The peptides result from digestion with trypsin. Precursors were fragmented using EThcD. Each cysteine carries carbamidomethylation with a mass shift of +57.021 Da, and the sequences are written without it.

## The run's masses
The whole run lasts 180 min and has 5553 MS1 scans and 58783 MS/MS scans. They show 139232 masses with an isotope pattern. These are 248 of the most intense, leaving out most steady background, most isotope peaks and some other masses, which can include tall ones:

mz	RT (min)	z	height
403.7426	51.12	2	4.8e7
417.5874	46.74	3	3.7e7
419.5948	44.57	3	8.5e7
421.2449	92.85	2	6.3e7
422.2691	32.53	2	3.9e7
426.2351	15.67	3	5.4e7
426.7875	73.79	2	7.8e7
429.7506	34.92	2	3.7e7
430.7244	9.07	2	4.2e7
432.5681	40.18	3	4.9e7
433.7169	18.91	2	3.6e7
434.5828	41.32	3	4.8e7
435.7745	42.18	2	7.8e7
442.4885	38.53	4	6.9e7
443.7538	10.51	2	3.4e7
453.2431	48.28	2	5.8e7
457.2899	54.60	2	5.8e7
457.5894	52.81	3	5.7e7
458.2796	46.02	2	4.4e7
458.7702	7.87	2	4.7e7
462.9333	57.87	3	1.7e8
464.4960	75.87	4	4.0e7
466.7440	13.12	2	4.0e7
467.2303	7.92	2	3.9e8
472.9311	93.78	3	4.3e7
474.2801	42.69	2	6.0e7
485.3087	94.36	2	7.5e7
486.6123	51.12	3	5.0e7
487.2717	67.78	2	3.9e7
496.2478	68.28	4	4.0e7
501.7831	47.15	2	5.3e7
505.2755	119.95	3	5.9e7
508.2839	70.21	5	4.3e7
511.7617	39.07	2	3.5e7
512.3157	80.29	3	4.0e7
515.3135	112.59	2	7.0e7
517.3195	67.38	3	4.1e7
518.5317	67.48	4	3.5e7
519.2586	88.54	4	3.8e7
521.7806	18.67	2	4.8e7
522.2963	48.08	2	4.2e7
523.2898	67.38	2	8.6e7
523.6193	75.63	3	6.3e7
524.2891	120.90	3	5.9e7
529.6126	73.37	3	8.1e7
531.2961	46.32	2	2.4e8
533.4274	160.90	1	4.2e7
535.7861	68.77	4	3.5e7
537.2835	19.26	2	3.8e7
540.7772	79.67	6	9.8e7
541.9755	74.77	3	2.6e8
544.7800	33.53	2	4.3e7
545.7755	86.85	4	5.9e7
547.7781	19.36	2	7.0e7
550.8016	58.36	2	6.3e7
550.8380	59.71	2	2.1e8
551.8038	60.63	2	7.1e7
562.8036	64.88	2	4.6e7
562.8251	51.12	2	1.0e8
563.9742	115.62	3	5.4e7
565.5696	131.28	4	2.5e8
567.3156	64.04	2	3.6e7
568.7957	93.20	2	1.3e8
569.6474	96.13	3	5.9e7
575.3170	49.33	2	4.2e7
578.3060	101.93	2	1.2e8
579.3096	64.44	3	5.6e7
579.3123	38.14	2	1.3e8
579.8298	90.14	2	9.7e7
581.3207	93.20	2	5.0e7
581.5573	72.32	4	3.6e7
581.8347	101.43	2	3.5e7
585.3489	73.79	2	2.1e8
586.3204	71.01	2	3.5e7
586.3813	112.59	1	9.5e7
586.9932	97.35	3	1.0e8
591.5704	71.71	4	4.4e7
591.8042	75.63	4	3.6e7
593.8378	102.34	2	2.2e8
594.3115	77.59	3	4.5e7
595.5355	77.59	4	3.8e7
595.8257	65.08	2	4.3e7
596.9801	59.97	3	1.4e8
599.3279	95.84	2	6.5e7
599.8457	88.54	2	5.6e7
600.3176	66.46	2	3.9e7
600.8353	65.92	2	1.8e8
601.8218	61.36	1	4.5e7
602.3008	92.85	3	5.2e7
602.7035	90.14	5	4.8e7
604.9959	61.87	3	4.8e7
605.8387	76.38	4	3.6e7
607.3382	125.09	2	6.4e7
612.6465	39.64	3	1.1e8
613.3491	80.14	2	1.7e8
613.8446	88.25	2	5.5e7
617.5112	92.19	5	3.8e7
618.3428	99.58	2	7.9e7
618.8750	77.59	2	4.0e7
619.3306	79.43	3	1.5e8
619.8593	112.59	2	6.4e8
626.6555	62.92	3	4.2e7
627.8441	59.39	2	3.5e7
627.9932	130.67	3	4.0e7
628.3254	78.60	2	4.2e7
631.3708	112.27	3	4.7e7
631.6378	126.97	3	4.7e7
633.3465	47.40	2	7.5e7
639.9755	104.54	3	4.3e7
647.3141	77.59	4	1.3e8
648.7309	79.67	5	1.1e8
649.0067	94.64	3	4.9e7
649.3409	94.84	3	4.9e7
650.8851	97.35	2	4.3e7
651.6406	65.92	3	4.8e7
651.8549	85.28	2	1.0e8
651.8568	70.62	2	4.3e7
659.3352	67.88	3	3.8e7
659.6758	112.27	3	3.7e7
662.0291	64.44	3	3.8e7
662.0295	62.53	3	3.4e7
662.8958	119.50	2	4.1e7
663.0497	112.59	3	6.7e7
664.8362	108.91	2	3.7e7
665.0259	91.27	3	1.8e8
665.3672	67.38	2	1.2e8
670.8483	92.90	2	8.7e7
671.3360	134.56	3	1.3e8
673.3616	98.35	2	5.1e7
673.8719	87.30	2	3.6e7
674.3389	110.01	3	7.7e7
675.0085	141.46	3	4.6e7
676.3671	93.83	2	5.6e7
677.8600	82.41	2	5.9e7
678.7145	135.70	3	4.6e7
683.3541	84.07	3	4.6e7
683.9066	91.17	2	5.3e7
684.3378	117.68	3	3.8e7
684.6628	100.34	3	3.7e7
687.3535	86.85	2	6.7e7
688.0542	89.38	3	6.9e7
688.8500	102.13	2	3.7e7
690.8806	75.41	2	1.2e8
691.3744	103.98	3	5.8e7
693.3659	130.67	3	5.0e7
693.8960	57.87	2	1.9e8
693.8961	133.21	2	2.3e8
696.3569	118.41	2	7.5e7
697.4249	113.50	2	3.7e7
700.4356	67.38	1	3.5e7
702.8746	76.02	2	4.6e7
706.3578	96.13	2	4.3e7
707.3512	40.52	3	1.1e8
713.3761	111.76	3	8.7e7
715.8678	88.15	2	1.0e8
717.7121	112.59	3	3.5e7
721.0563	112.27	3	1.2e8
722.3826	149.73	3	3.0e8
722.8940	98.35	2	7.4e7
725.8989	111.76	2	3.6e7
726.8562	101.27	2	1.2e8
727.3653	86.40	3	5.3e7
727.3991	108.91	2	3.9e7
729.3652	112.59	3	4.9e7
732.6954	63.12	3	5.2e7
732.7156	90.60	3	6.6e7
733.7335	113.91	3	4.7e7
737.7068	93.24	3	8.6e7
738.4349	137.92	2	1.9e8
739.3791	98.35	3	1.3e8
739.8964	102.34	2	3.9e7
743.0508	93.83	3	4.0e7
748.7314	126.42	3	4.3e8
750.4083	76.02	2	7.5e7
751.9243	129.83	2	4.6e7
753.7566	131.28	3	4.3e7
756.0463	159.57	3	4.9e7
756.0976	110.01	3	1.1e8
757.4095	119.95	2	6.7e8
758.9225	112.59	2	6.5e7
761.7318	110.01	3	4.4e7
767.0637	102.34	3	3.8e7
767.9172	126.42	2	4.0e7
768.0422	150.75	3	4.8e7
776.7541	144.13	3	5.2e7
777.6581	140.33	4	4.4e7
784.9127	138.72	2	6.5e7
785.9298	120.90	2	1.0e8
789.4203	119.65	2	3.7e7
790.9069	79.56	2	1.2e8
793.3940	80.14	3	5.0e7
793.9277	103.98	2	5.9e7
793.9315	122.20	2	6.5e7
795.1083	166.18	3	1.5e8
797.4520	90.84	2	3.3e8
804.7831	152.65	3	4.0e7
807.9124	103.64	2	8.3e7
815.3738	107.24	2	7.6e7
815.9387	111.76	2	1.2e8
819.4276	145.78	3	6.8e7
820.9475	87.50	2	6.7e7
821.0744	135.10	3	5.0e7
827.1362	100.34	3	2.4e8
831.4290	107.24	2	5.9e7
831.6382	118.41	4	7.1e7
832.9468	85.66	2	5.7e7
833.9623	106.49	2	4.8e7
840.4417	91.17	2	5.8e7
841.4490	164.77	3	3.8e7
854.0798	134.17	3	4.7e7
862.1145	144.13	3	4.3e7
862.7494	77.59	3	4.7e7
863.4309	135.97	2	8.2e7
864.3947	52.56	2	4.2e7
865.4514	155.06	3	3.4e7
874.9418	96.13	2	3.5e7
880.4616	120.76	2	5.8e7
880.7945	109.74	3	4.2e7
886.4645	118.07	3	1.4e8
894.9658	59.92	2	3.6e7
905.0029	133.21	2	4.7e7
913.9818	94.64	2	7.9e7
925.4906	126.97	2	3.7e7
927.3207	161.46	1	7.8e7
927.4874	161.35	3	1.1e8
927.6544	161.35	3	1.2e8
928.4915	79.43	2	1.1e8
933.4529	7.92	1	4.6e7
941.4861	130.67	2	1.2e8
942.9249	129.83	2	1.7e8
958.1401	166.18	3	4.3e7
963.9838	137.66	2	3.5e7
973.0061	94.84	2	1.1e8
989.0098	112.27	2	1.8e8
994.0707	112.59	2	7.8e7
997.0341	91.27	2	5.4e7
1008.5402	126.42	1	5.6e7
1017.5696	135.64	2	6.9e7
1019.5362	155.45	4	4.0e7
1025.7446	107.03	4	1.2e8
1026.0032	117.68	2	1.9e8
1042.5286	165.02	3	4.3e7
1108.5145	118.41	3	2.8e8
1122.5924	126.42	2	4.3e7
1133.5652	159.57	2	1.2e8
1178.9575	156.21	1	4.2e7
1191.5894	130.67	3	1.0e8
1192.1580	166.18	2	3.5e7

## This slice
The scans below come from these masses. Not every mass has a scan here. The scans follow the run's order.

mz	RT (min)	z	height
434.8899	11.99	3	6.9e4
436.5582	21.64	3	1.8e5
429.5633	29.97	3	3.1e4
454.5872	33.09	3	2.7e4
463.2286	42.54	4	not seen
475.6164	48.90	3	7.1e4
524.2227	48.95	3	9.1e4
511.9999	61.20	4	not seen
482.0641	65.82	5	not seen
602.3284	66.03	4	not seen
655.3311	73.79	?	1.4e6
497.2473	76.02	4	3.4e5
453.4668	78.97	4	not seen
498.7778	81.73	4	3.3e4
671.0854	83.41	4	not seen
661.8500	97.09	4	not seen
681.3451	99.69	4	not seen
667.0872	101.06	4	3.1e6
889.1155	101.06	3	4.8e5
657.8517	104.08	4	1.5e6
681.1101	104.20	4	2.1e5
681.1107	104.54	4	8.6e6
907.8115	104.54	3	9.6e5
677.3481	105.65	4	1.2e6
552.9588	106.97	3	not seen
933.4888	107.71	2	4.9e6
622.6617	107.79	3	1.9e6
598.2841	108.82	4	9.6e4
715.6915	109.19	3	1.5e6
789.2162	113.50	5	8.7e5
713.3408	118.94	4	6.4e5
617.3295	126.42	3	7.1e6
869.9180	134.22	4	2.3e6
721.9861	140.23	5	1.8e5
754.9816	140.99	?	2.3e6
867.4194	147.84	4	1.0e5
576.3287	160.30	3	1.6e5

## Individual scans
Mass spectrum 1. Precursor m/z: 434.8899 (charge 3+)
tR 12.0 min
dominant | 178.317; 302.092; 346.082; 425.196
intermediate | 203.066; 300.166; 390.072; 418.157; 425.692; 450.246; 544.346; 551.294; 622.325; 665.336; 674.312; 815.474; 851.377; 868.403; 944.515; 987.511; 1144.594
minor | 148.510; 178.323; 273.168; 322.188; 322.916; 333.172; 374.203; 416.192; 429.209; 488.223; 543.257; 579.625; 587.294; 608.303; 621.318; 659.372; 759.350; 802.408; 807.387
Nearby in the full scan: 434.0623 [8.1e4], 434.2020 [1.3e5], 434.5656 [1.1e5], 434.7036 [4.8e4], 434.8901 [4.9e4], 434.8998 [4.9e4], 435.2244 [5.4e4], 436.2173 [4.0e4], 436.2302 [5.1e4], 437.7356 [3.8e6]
Proposed peptide: TGPTQKELDDAK [90%]
Peak identities:
y3+: 333.172
c4+: 374.203
parent-NH3+++: 429.209
b10++: 543.257
c11++: 587.294
z6+: 674.312
z7+: 802.408
c9+: 987.511
y10+: 1144.594
Probable co-eluting peptide: DSNTGAFR, 2+, precursor 434.20. Ions: b2+ 203.066, y2+ 322.188, b4+ 418.157, y4+ 450.246, y5+ 551.294, y6+ 665.336

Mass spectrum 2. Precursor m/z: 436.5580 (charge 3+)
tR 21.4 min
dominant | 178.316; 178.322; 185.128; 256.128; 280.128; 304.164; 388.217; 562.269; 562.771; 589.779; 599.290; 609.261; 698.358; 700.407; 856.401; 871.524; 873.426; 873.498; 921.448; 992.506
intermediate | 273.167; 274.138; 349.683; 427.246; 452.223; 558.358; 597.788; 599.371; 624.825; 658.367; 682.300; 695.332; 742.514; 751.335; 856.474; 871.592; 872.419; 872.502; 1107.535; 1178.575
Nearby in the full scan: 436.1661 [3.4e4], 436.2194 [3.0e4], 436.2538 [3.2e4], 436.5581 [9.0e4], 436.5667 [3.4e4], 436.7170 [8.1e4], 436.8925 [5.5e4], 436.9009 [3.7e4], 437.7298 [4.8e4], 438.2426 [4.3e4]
Proposed peptide: LAADRVGEYDAK [99%]
Peak identities:
b2+: 185.128
c4+: 388.217
y10++: 562.269
y10++ 13C: 562.771
z11++: 589.779
y11++: 597.788
z5+: 609.261
y6+: 682.300
c7+: 700.407
z8+: 921.448
c9+: 992.506
c10+: 1107.535
c11+: 1178.575
Probable co-eluting peptide: SSVFYNR, 2+, precursor 436.72. Ions: b3+ 274.138, y3+ 452.223, y4+ 599.290, y5+ 698.358

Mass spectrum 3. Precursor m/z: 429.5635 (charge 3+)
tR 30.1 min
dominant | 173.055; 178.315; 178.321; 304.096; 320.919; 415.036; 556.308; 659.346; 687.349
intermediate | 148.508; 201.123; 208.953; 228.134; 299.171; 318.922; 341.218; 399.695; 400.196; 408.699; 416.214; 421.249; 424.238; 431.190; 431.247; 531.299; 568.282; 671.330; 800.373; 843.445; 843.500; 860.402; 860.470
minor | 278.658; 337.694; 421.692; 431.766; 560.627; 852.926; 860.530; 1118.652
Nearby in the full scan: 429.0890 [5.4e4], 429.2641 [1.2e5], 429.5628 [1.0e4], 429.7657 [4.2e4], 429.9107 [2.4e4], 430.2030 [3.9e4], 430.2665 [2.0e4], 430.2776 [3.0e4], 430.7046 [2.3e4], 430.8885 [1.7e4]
Proposed peptide: no reliable match

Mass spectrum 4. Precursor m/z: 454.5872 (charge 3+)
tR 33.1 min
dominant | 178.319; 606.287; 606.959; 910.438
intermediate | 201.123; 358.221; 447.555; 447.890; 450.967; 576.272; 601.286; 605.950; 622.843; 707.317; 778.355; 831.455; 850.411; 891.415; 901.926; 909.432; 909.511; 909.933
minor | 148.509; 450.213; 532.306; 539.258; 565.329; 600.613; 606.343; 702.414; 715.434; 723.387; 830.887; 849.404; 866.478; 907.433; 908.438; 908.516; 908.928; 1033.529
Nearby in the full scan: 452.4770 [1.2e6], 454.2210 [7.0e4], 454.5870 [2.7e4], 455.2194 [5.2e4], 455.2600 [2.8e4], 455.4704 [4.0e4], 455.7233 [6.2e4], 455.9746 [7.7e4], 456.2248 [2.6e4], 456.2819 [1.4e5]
Proposed peptide: TDVAKAVEAMKAK [90%]
Peak identities:
y2-NH3+: 201.123
c5+: 532.306
z11++: 565.329
z12++: 622.843
c7+: 702.414
c8+: 831.455
c10+: 1033.529

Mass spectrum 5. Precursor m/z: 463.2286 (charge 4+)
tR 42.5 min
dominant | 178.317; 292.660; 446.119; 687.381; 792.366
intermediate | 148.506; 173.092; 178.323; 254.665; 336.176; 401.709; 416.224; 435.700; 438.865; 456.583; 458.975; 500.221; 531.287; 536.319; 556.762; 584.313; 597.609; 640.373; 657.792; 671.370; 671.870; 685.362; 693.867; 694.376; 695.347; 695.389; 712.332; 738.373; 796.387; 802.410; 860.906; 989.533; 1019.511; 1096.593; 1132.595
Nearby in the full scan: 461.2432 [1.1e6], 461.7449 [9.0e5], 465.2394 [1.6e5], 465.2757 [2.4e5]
Proposed peptide: LHTAISDLEVENHDEK [99%]
Peak identities:
y7++: 435.700
y11+++: 438.865
parent-NH3++++: 458.975
y8++: 500.221
b10-H2O++: 531.287
b5+: 536.319
y9++: 556.762
c6+: 640.373
y11++: 657.792
b7+: 738.373
z14++: 792.366
c14++: 796.387
c15++: 860.906
c10+: 1096.593

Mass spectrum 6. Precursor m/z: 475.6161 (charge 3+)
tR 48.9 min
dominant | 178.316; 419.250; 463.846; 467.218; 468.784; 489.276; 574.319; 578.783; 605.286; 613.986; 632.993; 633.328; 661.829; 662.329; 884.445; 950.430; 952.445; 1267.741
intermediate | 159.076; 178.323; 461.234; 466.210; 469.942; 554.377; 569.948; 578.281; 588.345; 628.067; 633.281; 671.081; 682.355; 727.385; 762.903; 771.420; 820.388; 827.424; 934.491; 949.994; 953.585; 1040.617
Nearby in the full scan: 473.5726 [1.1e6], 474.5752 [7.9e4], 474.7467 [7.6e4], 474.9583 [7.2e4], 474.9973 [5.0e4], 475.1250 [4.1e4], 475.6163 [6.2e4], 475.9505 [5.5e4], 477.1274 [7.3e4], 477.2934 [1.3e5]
Proposed peptide: LRPGLTAQVSLNR [99%]
Peak identities:
b8++: 419.250
b9++: 468.784
parent-NH3+++: 469.942
y4+: 489.276
c5+: 554.377
y5+: 588.345
z7+: 771.420
c9+: 953.585
c10+: 1040.617
c12+: 1267.741

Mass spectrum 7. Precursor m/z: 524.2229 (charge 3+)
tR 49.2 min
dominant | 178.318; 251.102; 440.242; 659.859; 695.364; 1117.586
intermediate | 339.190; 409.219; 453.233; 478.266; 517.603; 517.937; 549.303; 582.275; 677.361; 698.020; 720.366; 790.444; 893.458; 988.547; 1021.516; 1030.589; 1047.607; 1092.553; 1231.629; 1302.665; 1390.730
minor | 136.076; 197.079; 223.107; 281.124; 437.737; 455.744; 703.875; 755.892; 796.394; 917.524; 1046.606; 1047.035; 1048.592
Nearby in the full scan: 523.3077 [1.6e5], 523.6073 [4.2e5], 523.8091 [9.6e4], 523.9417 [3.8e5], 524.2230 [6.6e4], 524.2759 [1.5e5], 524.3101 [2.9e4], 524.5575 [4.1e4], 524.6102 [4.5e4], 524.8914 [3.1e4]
Proposed peptide: DQMVDHWMDHTR [60%]
Peak identities: none

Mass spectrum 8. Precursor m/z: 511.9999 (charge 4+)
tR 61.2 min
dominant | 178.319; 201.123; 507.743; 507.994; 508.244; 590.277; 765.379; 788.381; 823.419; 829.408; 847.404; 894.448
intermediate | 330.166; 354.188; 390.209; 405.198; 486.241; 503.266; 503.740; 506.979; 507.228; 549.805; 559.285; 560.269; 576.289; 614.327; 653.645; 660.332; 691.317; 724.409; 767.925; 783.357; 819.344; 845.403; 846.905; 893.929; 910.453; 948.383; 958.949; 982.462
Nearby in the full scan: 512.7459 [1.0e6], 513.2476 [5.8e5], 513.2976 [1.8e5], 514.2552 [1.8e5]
Proposed peptide: AHAGKLENIFENMGQEEK [90%]
Peak identities:
c4+: 354.188
y3+: 405.198
parent-NH3++++: 507.743
parent-NH3++++ 13C: 507.994
parent-NH3++++ 13C2: 508.244
c10++: 549.805
y5+: 590.277
c11++: 614.327
c7+: 724.409
c14++: 765.379
z7+: 819.344
c15++: 829.408
z14++: 846.905
z14++ 13C: 847.404
c16++: 893.929
z8+: 948.383

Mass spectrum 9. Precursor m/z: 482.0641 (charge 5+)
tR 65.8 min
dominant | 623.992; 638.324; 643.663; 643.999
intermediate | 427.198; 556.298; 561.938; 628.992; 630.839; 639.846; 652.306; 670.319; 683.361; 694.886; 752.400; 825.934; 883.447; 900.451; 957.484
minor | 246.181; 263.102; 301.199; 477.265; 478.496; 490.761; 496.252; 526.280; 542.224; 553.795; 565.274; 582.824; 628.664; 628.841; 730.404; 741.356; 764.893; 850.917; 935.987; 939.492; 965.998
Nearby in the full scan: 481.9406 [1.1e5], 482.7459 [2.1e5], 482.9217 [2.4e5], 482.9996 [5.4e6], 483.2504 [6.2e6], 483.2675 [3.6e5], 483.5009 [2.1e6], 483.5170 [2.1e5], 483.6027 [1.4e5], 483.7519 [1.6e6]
Proposed peptide: none found

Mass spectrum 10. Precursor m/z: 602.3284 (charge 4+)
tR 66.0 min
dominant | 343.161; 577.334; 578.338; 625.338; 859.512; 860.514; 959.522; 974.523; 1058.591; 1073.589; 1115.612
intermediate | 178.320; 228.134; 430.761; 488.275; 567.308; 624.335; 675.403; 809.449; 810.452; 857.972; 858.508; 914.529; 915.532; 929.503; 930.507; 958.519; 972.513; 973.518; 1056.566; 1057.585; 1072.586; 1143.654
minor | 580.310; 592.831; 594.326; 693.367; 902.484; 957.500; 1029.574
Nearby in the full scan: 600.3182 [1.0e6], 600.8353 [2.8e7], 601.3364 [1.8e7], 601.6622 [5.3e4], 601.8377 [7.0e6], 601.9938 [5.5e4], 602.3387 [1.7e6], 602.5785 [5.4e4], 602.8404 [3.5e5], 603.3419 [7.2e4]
Proposed peptide: KAYQQGRPVIDVALEHTDLPR [60%]
Peak identities:
y10-NH3++: 567.308
y11-H2O++: 624.335
c6+: 693.367
z15++: 857.972
b8+: 929.503
y17++: 958.519

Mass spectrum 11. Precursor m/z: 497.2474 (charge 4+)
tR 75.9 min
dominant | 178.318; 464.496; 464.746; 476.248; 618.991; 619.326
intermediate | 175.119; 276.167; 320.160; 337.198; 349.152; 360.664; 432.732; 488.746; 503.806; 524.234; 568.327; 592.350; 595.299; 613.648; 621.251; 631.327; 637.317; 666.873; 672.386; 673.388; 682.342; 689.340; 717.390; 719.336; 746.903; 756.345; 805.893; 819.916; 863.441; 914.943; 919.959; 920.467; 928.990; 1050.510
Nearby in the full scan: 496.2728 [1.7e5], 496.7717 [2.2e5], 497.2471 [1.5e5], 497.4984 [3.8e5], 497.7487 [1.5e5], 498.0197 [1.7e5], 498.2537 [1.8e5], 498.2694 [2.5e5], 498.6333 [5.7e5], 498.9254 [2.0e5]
Proposed peptide: MAEAAQHLVGVHDFSAFR [90%]
Peak identities:
y1+: 175.119
c3+: 349.152
y16+++: 595.299
z17+++: 613.648
c12++: 631.327
c7+: 756.345
c15++: 805.893
z15++: 819.916
c17++: 914.943
z17++: 919.959

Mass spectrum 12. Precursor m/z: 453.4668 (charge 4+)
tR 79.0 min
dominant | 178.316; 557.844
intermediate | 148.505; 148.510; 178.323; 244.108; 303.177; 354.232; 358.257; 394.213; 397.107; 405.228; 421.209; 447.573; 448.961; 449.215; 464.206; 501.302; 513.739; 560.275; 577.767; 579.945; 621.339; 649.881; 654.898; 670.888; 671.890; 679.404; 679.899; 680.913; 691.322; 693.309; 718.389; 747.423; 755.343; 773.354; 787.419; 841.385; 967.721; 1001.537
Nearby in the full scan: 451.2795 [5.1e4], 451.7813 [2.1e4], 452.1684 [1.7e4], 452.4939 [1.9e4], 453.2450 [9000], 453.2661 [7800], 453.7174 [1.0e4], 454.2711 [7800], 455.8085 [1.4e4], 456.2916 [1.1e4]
Proposed peptide: ERELEQVMSDFYHK [99%]
Peak identities:
c2+: 303.177
parent-H2O++++: 448.961
parent-H2O++++ 13C: 449.215
y7++: 464.206
y8++: 513.739
c9++: 560.275
y9++: 577.767
c11++: 691.322
z5+: 693.309
z12++: 755.343
c13++: 841.385

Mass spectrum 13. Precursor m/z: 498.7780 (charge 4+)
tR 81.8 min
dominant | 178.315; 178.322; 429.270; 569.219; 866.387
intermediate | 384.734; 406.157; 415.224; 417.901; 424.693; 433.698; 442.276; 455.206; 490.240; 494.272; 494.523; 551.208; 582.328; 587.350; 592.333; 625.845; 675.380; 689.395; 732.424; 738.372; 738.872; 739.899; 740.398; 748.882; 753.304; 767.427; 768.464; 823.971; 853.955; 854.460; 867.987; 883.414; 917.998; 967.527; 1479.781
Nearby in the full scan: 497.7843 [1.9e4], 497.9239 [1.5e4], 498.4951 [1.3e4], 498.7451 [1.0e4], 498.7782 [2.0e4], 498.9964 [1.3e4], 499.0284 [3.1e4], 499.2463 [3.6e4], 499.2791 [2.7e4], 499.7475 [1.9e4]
Proposed peptide: NQSLSVLSGVLPHEDLKR [90%]
Peak identities:
parent-H2O++++: 494.272
parent-NH3++++: 494.523
y10++: 582.328
y11++: 625.845
c13++: 675.380
c14++: 739.899
c14++ 13C: 740.398
z14++: 767.427
z15++: 823.971
c16++: 853.955
c16++ 13C: 854.460
c17++: 917.998
b10-H2O+: 967.527

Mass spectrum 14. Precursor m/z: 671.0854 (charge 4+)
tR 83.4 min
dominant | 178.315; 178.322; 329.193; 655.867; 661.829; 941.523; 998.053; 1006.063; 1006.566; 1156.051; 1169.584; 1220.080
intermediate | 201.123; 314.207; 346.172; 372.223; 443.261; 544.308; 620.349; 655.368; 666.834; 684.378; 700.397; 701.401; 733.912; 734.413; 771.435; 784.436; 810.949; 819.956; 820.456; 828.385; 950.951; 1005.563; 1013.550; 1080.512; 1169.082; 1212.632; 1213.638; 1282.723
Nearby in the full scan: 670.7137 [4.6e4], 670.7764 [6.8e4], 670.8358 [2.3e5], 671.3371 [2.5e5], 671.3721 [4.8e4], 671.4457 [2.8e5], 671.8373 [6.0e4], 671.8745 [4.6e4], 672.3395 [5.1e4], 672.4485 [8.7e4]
Proposed peptide: AEQNLPIFIHSHDTAGLAAM[Oxidation]CQLK [60%]
Peak identities:
c3+: 346.172
parent-NH3++++: 666.834
y15++: 828.385
c21++: 1156.051
z21++: 1169.082
z21++ 13C: 1169.584
c22++: 1220.080

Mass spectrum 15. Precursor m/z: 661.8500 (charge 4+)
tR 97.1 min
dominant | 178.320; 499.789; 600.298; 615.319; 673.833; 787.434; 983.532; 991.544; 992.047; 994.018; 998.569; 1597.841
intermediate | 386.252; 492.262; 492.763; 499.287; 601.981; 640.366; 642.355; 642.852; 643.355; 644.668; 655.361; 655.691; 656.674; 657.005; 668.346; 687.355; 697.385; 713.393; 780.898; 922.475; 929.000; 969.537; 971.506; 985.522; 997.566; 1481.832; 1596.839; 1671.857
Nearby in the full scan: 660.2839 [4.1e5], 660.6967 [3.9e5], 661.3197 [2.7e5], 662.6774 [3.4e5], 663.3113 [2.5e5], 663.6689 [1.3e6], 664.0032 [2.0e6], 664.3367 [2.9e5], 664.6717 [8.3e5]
Proposed peptide: AKDVFNAAEKENLM[Oxidation]ILQAGPDVVR [60%]
Peak identities:
b16+++: 601.981
y6+: 642.355
b17+++: 644.668
b18+++: 668.346
b19+++: 687.355
y7+: 713.393
y18++: 985.522

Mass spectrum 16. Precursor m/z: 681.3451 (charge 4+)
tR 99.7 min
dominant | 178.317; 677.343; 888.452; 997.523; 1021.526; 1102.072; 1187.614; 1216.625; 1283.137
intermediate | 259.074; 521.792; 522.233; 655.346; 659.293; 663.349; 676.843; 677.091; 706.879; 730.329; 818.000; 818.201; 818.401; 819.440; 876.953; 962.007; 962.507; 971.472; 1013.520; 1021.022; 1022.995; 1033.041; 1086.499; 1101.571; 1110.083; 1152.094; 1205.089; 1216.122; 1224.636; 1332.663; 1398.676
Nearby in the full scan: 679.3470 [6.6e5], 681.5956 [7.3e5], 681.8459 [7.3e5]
Proposed peptide: QM[Oxidation]GATHAAVADQLADPASAILDIDRR [99%]
Peak identities:
b2-NH3+: 259.074
z9++: 521.792
c5+: 522.233
c6+: 659.293
z12++: 663.349
parent-H2O++++: 676.843
parent-NH3++++: 677.091
parent-NH3++++ 13C: 677.343
y13++: 706.879
c7+: 730.329
z15++: 819.440
z16++: 876.953
z18++: 962.007
z18++ 13C: 962.507
c10+: 971.472
z19++: 997.523
z20++: 1033.041
c11+: 1086.499
z21++: 1101.571
z21++ 13C: 1102.072
z22++: 1152.094
z23++: 1187.614
c24++: 1205.089
z24++: 1216.122
z24++ 13C: 1216.625
c25++: 1283.137
c14+: 1398.676

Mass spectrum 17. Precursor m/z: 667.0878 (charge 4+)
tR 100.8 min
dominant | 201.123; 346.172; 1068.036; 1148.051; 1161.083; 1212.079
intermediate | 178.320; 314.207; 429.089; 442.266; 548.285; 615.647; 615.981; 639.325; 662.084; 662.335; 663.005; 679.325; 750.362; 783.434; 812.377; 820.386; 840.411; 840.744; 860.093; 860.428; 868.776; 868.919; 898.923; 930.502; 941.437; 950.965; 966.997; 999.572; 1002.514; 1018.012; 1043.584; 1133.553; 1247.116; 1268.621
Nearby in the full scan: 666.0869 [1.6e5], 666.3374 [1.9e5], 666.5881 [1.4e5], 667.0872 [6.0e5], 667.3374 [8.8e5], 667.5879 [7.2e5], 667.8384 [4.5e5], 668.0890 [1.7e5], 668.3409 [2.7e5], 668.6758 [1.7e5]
Proposed peptide: AEQNLPIFIHSHDTAGLAAMCQLK [98%]
Peak identities:
c3+: 346.172
y4+: 548.285
b17+++: 615.647
b17+++ 13C: 615.981
b18+++: 639.325
b19+++: 663.005
y5+: 679.325
y6+: 750.362
c7+: 783.434
z15++: 812.377
y15++: 820.386
b23+++: 840.411
b23+++ 13C: 840.744
z23+++: 860.093
z23+++ 13C: 860.428
z16++: 868.919
c8+: 930.502
c18++: 966.997
c19++: 1002.514
c9+: 1043.584
c20++: 1068.036
c21++: 1148.051
z21++: 1161.083
c22++: 1212.079
c23++: 1268.621

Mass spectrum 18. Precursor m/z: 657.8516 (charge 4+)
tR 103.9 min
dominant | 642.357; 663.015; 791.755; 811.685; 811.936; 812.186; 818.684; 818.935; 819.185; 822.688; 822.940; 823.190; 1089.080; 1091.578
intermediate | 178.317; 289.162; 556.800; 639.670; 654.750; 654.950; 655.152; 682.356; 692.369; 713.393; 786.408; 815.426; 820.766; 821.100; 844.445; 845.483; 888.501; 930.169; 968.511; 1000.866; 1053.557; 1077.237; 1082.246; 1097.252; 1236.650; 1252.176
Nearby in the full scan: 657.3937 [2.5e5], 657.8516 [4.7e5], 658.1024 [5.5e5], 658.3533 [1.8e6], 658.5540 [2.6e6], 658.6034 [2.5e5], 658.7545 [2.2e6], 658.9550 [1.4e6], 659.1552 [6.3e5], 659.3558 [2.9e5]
Proposed peptide: AKDVFNAAEKENLMILQAGPDVVR [60%]
Peak identities:
y6+: 642.357
b18+++: 663.015
c6+: 692.369
y7+: 713.393
y18-H2O++: 968.511
c10+: 1091.578

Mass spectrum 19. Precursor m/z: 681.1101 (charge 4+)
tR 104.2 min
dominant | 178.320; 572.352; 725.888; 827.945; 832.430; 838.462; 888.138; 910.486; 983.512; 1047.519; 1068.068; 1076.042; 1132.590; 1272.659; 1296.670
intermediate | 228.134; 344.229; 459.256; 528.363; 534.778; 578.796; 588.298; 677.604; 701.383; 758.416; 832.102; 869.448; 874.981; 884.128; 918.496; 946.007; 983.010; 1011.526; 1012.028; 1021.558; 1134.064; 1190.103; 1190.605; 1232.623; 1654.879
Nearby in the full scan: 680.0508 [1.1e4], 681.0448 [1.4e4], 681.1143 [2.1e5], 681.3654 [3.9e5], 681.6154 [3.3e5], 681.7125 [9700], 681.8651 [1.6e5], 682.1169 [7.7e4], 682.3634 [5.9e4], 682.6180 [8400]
Proposed peptide: VQVDELMASGKPVPVSYFEGDVVKK [99%]
Peak identities:
b2+: 228.134
c3+: 344.229
c4+: 459.256
z9++: 534.778
z5+: 572.352
c5+: 588.298
c6+: 701.383
z13++: 725.888
z7+: 758.416
c16++: 827.945
y23+++: 832.102
c7+: 832.430
z15++: 838.462
z24+++: 869.448
y16++: 874.981
z17++: 910.486
y17++: 918.496
z18++: 946.007
c18++: 983.010
c18++ 13C: 983.512
z19++: 1011.526
z19++ 13C: 1012.028
c10+: 1047.519
z20++: 1068.068
c20++: 1076.042
z21++: 1132.590
z22++: 1190.103
z22++ 13C: 1190.605
c23++: 1232.623
c12+: 1272.659
c24++: 1296.670
c16+: 1654.879

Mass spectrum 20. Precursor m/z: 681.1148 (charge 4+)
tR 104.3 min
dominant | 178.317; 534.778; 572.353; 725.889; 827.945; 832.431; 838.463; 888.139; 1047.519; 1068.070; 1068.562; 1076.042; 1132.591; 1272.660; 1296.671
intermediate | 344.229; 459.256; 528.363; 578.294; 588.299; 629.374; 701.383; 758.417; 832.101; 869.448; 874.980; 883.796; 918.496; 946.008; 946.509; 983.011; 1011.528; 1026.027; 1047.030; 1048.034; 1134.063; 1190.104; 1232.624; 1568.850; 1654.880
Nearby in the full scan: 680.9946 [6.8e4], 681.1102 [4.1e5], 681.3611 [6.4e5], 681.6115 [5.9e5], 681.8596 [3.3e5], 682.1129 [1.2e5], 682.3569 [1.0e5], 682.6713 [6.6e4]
Same precursor as scan 19 and at about the same time. Shared peaks include that scan's z13++, z15++, z18++, z19++, z20++, z21++, z22++ and z24+++.
Proposed peptide: VQVDELMASGKPVPVSYFEGDVVKK [90%]
Peak identities:
c3+: 344.229
c4+: 459.256
z9++: 534.778
z5+: 572.353
z10++: 578.294
c5+: 588.299
z6+: 629.374
c6+: 701.383
z13++: 725.889
z7+: 758.417
c16++: 827.945
y23+++: 832.101
y23+++ 13C: 832.431
z15++: 838.463
z24+++: 869.448
y16++: 874.980
y17++: 918.496
z18++: 946.008
z18++ 13C: 946.509
c18++: 983.011
z19++: 1011.528
c10+: 1047.519
z20++: 1068.070
z20++ 13C: 1068.562
c20++: 1076.042
z21++: 1132.591
z22++: 1190.104
c23++: 1232.624
c12+: 1272.660
c24++: 1296.671
c16+: 1654.880

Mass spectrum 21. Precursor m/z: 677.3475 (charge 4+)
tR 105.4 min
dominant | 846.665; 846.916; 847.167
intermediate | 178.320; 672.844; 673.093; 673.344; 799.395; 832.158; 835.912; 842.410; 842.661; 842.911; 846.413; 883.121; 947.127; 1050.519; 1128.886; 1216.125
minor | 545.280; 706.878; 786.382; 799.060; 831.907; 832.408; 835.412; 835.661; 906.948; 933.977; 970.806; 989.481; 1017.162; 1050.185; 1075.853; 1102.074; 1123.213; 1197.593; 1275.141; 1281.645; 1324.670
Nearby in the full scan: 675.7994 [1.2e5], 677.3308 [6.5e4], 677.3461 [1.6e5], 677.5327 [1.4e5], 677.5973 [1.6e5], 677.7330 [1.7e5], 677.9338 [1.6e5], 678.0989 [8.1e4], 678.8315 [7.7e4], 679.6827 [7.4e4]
Compared with scan 16, the neutral mass is about 15.99 Da lighter. Shared peaks include scan 16's y13++ and z24++. Moved by the same mass, divided by the ion's charge: scan 16's c25++ to 1275.141.
Proposed peptide: QMGATHAAVADQLADPASAILDIDRR [60%]
Peak identities:
parent-H2O++++: 672.844
parent-NH3++++: 673.093
parent-NH3++++ 13C: 673.344
y13++: 706.878
z24++: 1216.125
c25++: 1275.141
z25++: 1281.645
y12-NH3+: 1324.670

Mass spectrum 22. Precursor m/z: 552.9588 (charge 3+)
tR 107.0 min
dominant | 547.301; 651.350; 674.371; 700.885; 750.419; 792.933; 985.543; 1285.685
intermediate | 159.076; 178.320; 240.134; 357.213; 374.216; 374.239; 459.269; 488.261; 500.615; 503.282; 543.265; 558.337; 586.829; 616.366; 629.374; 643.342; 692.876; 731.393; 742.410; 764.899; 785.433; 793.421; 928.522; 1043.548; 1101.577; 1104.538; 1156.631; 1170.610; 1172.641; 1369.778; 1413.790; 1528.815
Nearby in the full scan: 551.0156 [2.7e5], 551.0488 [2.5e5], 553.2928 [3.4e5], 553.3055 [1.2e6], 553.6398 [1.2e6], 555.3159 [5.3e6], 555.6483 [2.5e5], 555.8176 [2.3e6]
Proposed peptide: LGYHDLLGELAEGAAK [60%]
Peak identities:
c4+: 488.261
z7+: 643.342
z12+: 1170.610

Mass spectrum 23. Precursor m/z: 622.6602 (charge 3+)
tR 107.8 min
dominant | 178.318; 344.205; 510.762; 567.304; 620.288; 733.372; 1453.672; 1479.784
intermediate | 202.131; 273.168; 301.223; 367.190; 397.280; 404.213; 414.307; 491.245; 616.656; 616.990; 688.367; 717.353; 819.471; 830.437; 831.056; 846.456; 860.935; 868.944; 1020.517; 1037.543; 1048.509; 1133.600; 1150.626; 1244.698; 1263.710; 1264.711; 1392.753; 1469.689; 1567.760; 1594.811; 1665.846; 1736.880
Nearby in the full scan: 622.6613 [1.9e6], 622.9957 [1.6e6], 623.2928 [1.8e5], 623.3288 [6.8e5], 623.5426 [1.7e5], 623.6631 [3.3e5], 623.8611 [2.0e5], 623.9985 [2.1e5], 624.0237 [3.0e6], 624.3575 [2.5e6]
Proposed peptide: IAVLNYQM[Oxidation]ALLESDAAK [99%]
Peak identities:
z2+: 202.131
z3+: 273.168
c3+: 301.223
y7++: 367.190
b4+: 397.280
y4+: 404.213
c4+: 414.307
y5+: 491.245
parent-H2O+++: 616.656
parent-NH3+++: 616.990
y6+: 620.288
z7+: 717.353
y7+: 733.372
c7+: 819.471
z8+: 830.437
y8+: 846.456
b9+: 1020.517
c9+: 1037.543
z10+: 1048.509
b10+: 1133.600
c10+: 1150.626
c11+: 1263.710
c11+ 13C: 1264.711
c12+: 1392.753
z13+: 1453.672
y13+: 1469.689
c13+: 1479.784
z14+H+: 1567.760
c14+: 1594.811
c15+: 1665.846
c16+: 1736.880

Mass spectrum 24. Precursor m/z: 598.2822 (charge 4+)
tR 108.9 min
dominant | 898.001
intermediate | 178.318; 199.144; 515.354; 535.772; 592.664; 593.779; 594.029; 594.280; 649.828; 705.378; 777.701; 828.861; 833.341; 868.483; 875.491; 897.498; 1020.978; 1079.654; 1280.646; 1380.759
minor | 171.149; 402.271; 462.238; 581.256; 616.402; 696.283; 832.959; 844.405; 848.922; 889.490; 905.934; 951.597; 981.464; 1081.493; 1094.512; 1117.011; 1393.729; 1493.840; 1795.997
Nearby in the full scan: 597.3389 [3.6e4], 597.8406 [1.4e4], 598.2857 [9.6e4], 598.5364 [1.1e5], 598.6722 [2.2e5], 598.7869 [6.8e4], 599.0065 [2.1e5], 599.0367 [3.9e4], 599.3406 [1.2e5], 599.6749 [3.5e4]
Proposed peptide: EGFETDHYIDIFDGGPTLHAR [99%]
Peak identities:
y9++: 462.238
y10++: 535.772
c5+: 581.256
parent-H2O++++: 593.779
parent-NH3++++: 594.029
parent-NH3++++ 13C: 594.280
y12++: 649.828
c6+: 696.283
c14++: 828.861
c7+: 833.341
z16++: 905.934
z18++: 1020.978
c19++: 1081.493
z19++: 1094.512
c20++: 1117.011
y12-H2O+: 1280.646
y13-H2O+: 1393.729

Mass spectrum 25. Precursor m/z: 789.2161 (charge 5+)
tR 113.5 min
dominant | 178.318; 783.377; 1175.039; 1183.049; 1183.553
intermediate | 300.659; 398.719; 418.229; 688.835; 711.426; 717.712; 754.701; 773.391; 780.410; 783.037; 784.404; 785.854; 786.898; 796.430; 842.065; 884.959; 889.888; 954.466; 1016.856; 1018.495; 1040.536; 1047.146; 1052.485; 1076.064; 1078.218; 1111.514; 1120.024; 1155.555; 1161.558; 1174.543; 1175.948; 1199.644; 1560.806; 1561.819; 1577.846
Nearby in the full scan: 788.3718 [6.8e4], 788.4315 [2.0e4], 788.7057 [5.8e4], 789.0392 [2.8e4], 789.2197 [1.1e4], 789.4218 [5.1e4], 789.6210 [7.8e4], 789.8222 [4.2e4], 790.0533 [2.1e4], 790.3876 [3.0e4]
Proposed peptide: TTTPKPLVLIILDGFGHSESHHDNAVYSANKPVLDR [60%]
Peak identities:
c4+: 418.229
z6+: 711.426
z14++: 773.391
z18++: 1018.495
c30+++: 1078.218
z32+++: 1175.948
c22++: 1199.644

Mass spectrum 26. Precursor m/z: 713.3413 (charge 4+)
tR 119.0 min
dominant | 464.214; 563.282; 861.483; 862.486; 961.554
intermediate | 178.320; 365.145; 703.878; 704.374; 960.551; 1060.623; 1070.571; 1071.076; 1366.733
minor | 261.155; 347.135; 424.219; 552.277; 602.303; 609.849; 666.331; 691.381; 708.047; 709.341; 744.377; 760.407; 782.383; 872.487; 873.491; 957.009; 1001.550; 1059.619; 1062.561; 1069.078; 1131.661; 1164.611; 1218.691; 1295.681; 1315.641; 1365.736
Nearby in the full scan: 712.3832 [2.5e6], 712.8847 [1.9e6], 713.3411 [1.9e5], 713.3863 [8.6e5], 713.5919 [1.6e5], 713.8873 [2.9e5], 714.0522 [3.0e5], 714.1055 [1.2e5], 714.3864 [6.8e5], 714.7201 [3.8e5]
Proposed peptide: ECFRPNFFVNTPDINPGFLHESGR [40%]
Peak identities: none

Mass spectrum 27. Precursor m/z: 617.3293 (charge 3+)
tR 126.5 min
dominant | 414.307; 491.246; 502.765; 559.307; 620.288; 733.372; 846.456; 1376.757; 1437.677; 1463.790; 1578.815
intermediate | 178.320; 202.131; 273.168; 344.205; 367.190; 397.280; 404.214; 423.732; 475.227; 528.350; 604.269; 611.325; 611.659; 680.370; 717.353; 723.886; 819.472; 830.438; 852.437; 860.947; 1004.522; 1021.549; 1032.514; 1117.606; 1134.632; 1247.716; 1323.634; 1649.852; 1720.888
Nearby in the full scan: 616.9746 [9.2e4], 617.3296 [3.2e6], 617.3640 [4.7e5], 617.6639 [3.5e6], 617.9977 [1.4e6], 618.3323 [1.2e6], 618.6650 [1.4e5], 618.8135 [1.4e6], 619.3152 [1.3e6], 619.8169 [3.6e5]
Relative to scan 23, the neutral mass is about 15.99 Da lighter. Recurring here: that scan's y6+, y7+, y7++, y8+, z2+, z3+, z7+ and z8+. Shifted by that mass: that scan's b9+ to 1004.522, b10+ to 1117.606, c9+ to 1021.549, c10+ to 1134.632, c11+ to 1247.716.
Proposed peptide: IAVLNYQMALLESDAAK [99%]
Peak identities:
z2+: 202.131
z3+: 273.168
y7++: 367.190
b4+: 397.280
y4+: 404.214
c4+: 414.307
y8++: 423.732
z5+: 475.227
y5+: 491.246
c5+: 528.350
z6+: 604.269
parent-H2O+++: 611.325
parent-H2O+++ 13C: 611.659
y6+: 620.288
z7+: 717.353
y7+: 733.372
c7+: 819.472
z8+: 830.438
y8+: 846.456
b9+: 1004.522
c9+: 1021.549
z10+: 1032.514
b10+: 1117.606
c10+: 1134.632
c11+: 1247.716
z12+: 1323.634
c12+: 1376.757
z13+: 1437.677
c13+: 1463.790
c14+: 1578.815
c15+: 1649.852
c16+: 1720.888

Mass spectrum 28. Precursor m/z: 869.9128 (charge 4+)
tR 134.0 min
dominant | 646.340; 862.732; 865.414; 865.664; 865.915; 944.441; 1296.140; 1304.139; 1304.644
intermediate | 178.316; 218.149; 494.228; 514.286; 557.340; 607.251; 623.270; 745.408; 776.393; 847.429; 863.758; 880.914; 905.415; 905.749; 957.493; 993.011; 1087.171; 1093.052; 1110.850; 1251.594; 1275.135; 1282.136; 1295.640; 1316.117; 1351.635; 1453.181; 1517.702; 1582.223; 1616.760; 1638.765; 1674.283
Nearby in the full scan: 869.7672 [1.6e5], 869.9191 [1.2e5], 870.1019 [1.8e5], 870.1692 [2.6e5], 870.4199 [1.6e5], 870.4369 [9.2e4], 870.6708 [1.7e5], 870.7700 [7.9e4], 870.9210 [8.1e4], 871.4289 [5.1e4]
Proposed peptide: unassigned

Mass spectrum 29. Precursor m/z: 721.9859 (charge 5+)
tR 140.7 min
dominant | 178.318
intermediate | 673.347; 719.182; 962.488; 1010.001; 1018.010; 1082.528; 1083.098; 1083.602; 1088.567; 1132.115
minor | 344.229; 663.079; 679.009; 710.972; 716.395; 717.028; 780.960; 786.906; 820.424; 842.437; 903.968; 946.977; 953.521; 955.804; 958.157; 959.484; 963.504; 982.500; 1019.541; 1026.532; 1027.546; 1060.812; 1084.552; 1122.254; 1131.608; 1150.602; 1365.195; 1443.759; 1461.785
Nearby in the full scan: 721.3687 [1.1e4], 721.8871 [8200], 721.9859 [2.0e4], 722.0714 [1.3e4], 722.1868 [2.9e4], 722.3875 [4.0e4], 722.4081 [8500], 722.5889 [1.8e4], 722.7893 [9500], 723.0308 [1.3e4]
Proposed peptide: NLVWIGHAAGIKDVLTAEENLSWLSALHHPASR [90%]
Peak identities:
c3+: 344.229
z12++: 673.347
z14++: 786.906
c18++: 953.521
z9+: 959.484
y18++: 1010.001
b10+: 1019.541
z29+++: 1026.532
z30+++: 1088.567
c21++: 1131.608
c21++ 13C: 1132.115

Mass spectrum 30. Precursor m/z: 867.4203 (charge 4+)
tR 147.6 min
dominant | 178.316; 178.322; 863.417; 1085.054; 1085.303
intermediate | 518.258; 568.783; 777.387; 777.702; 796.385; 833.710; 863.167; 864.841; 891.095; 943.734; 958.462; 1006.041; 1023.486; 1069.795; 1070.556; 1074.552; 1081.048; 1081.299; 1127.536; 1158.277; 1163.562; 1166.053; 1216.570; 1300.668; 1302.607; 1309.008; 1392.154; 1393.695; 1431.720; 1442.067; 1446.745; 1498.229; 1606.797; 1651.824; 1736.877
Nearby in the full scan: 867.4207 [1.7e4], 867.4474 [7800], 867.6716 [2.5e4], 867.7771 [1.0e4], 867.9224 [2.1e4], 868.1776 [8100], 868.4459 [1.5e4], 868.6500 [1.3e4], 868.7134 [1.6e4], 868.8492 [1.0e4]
Proposed peptide: AEAEAPVQPAATPSSEDITDAEFESLLDQLHGK [60%]
Peak identities:
y21+++: 777.702
b8+: 796.385
parent-NH3++++: 863.167
parent-NH3++++ 13C: 863.417
y25+++: 891.095
y21++: 1166.053
y22++: 1216.570
z26++: 1392.154
y28++: 1498.229

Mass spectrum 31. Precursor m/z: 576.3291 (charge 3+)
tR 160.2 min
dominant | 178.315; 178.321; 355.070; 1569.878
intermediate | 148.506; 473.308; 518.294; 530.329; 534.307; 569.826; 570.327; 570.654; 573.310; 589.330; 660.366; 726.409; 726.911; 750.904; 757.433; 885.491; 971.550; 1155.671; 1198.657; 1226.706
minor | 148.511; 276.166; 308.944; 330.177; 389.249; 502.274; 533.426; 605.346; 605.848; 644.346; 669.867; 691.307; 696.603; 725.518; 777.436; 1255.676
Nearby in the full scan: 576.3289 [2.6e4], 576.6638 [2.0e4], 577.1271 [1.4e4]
Proposed peptide: LLTGAGAIEQLAAELTR [75%]; else LITGAGAIEQLAAELTR [25%]
Peak identities, assuming the first:
y2+: 276.166
y3+: 389.249
c5+: 473.308
z4+: 502.274
y4+: 518.294
c6+: 530.329
parent-H2O+++: 570.327
parent-NH3+++: 570.654
z5+: 573.310
y5+: 589.330
z6+: 644.346
y6+: 660.366
y15++: 750.904
z7+: 757.433
z8+: 885.491
c10+: 971.550
c12+: 1155.671
z11+: 1198.657
c13+: 1226.706
z12+: 1255.676
c16+: 1569.878

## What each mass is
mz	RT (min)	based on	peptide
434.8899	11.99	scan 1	TGPTQKELDDAK
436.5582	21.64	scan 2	LAADRVGEYDAK
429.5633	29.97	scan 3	not assigned
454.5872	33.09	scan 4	TDVAKAVEAMKAK
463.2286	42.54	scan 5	LHTAISDLEVENHDEK
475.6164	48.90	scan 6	LRPGLTAQVSLNR
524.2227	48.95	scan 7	DQMVDHWMDHTR (uncertain)
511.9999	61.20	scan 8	AHAGKLENIFENMGQEEK
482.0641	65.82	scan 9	not assigned
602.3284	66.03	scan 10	KAYQQGRPVIDVALEHTDLPR (uncertain)
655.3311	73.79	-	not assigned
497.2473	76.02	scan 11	MAEAAQHLVGVHDFSAFR
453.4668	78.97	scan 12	ERELEQVMSDFYHK
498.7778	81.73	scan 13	NQSLSVLSGVLPHEDLKR
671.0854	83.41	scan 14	AEQNLPIFIHSHDTAGLAAM[Oxidation]CQLK (uncertain)
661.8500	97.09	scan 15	AKDVFNAAEKENLM[Oxidation]ILQAGPDVVR (uncertain)
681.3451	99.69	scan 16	QM[Oxidation]GATHAAVADQLADPASAILDIDRR
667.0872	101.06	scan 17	AEQNLPIFIHSHDTAGLAAMCQLK
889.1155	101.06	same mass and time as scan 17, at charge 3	AEQNLPIFIHSHDTAGLAAMCQLK
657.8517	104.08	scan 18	AKDVFNAAEKENLMILQAGPDVVR (uncertain)
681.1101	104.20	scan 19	VQVDELMASGKPVPVSYFEGDVVKK
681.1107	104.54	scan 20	VQVDELMASGKPVPVSYFEGDVVKK
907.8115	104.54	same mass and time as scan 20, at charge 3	VQVDELMASGKPVPVSYFEGDVVKK
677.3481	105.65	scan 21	QMGATHAAVADQLADPASAILDIDRR (uncertain)
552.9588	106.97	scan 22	LGYHDLLGELAEGAAK (uncertain)
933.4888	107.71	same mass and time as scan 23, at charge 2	IAVLNYQM[Oxidation]ALLESDAAK
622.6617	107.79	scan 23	IAVLNYQM[Oxidation]ALLESDAAK
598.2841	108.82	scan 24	EGFETDHYIDIFDGGPTLHAR
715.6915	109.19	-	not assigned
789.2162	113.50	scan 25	TTTPKPLVLIILDGFGHSESHHDNAVYSANKPVLDR (uncertain)
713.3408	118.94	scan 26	ECFRPNFFVNTPDINPGFLHESGR (only a guess)
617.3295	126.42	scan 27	IAVLNYQMALLESDAAK
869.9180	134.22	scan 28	not assigned
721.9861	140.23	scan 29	NLVWIGHAAGIKDVLTAEENLSWLSALHHPASR
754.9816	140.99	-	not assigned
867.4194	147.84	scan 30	AEAEAPVQPAATPSSEDITDAEFESLLDQLHGK (uncertain)
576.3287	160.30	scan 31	LLTGAGAIEQLAAELTR (I or L uncertain)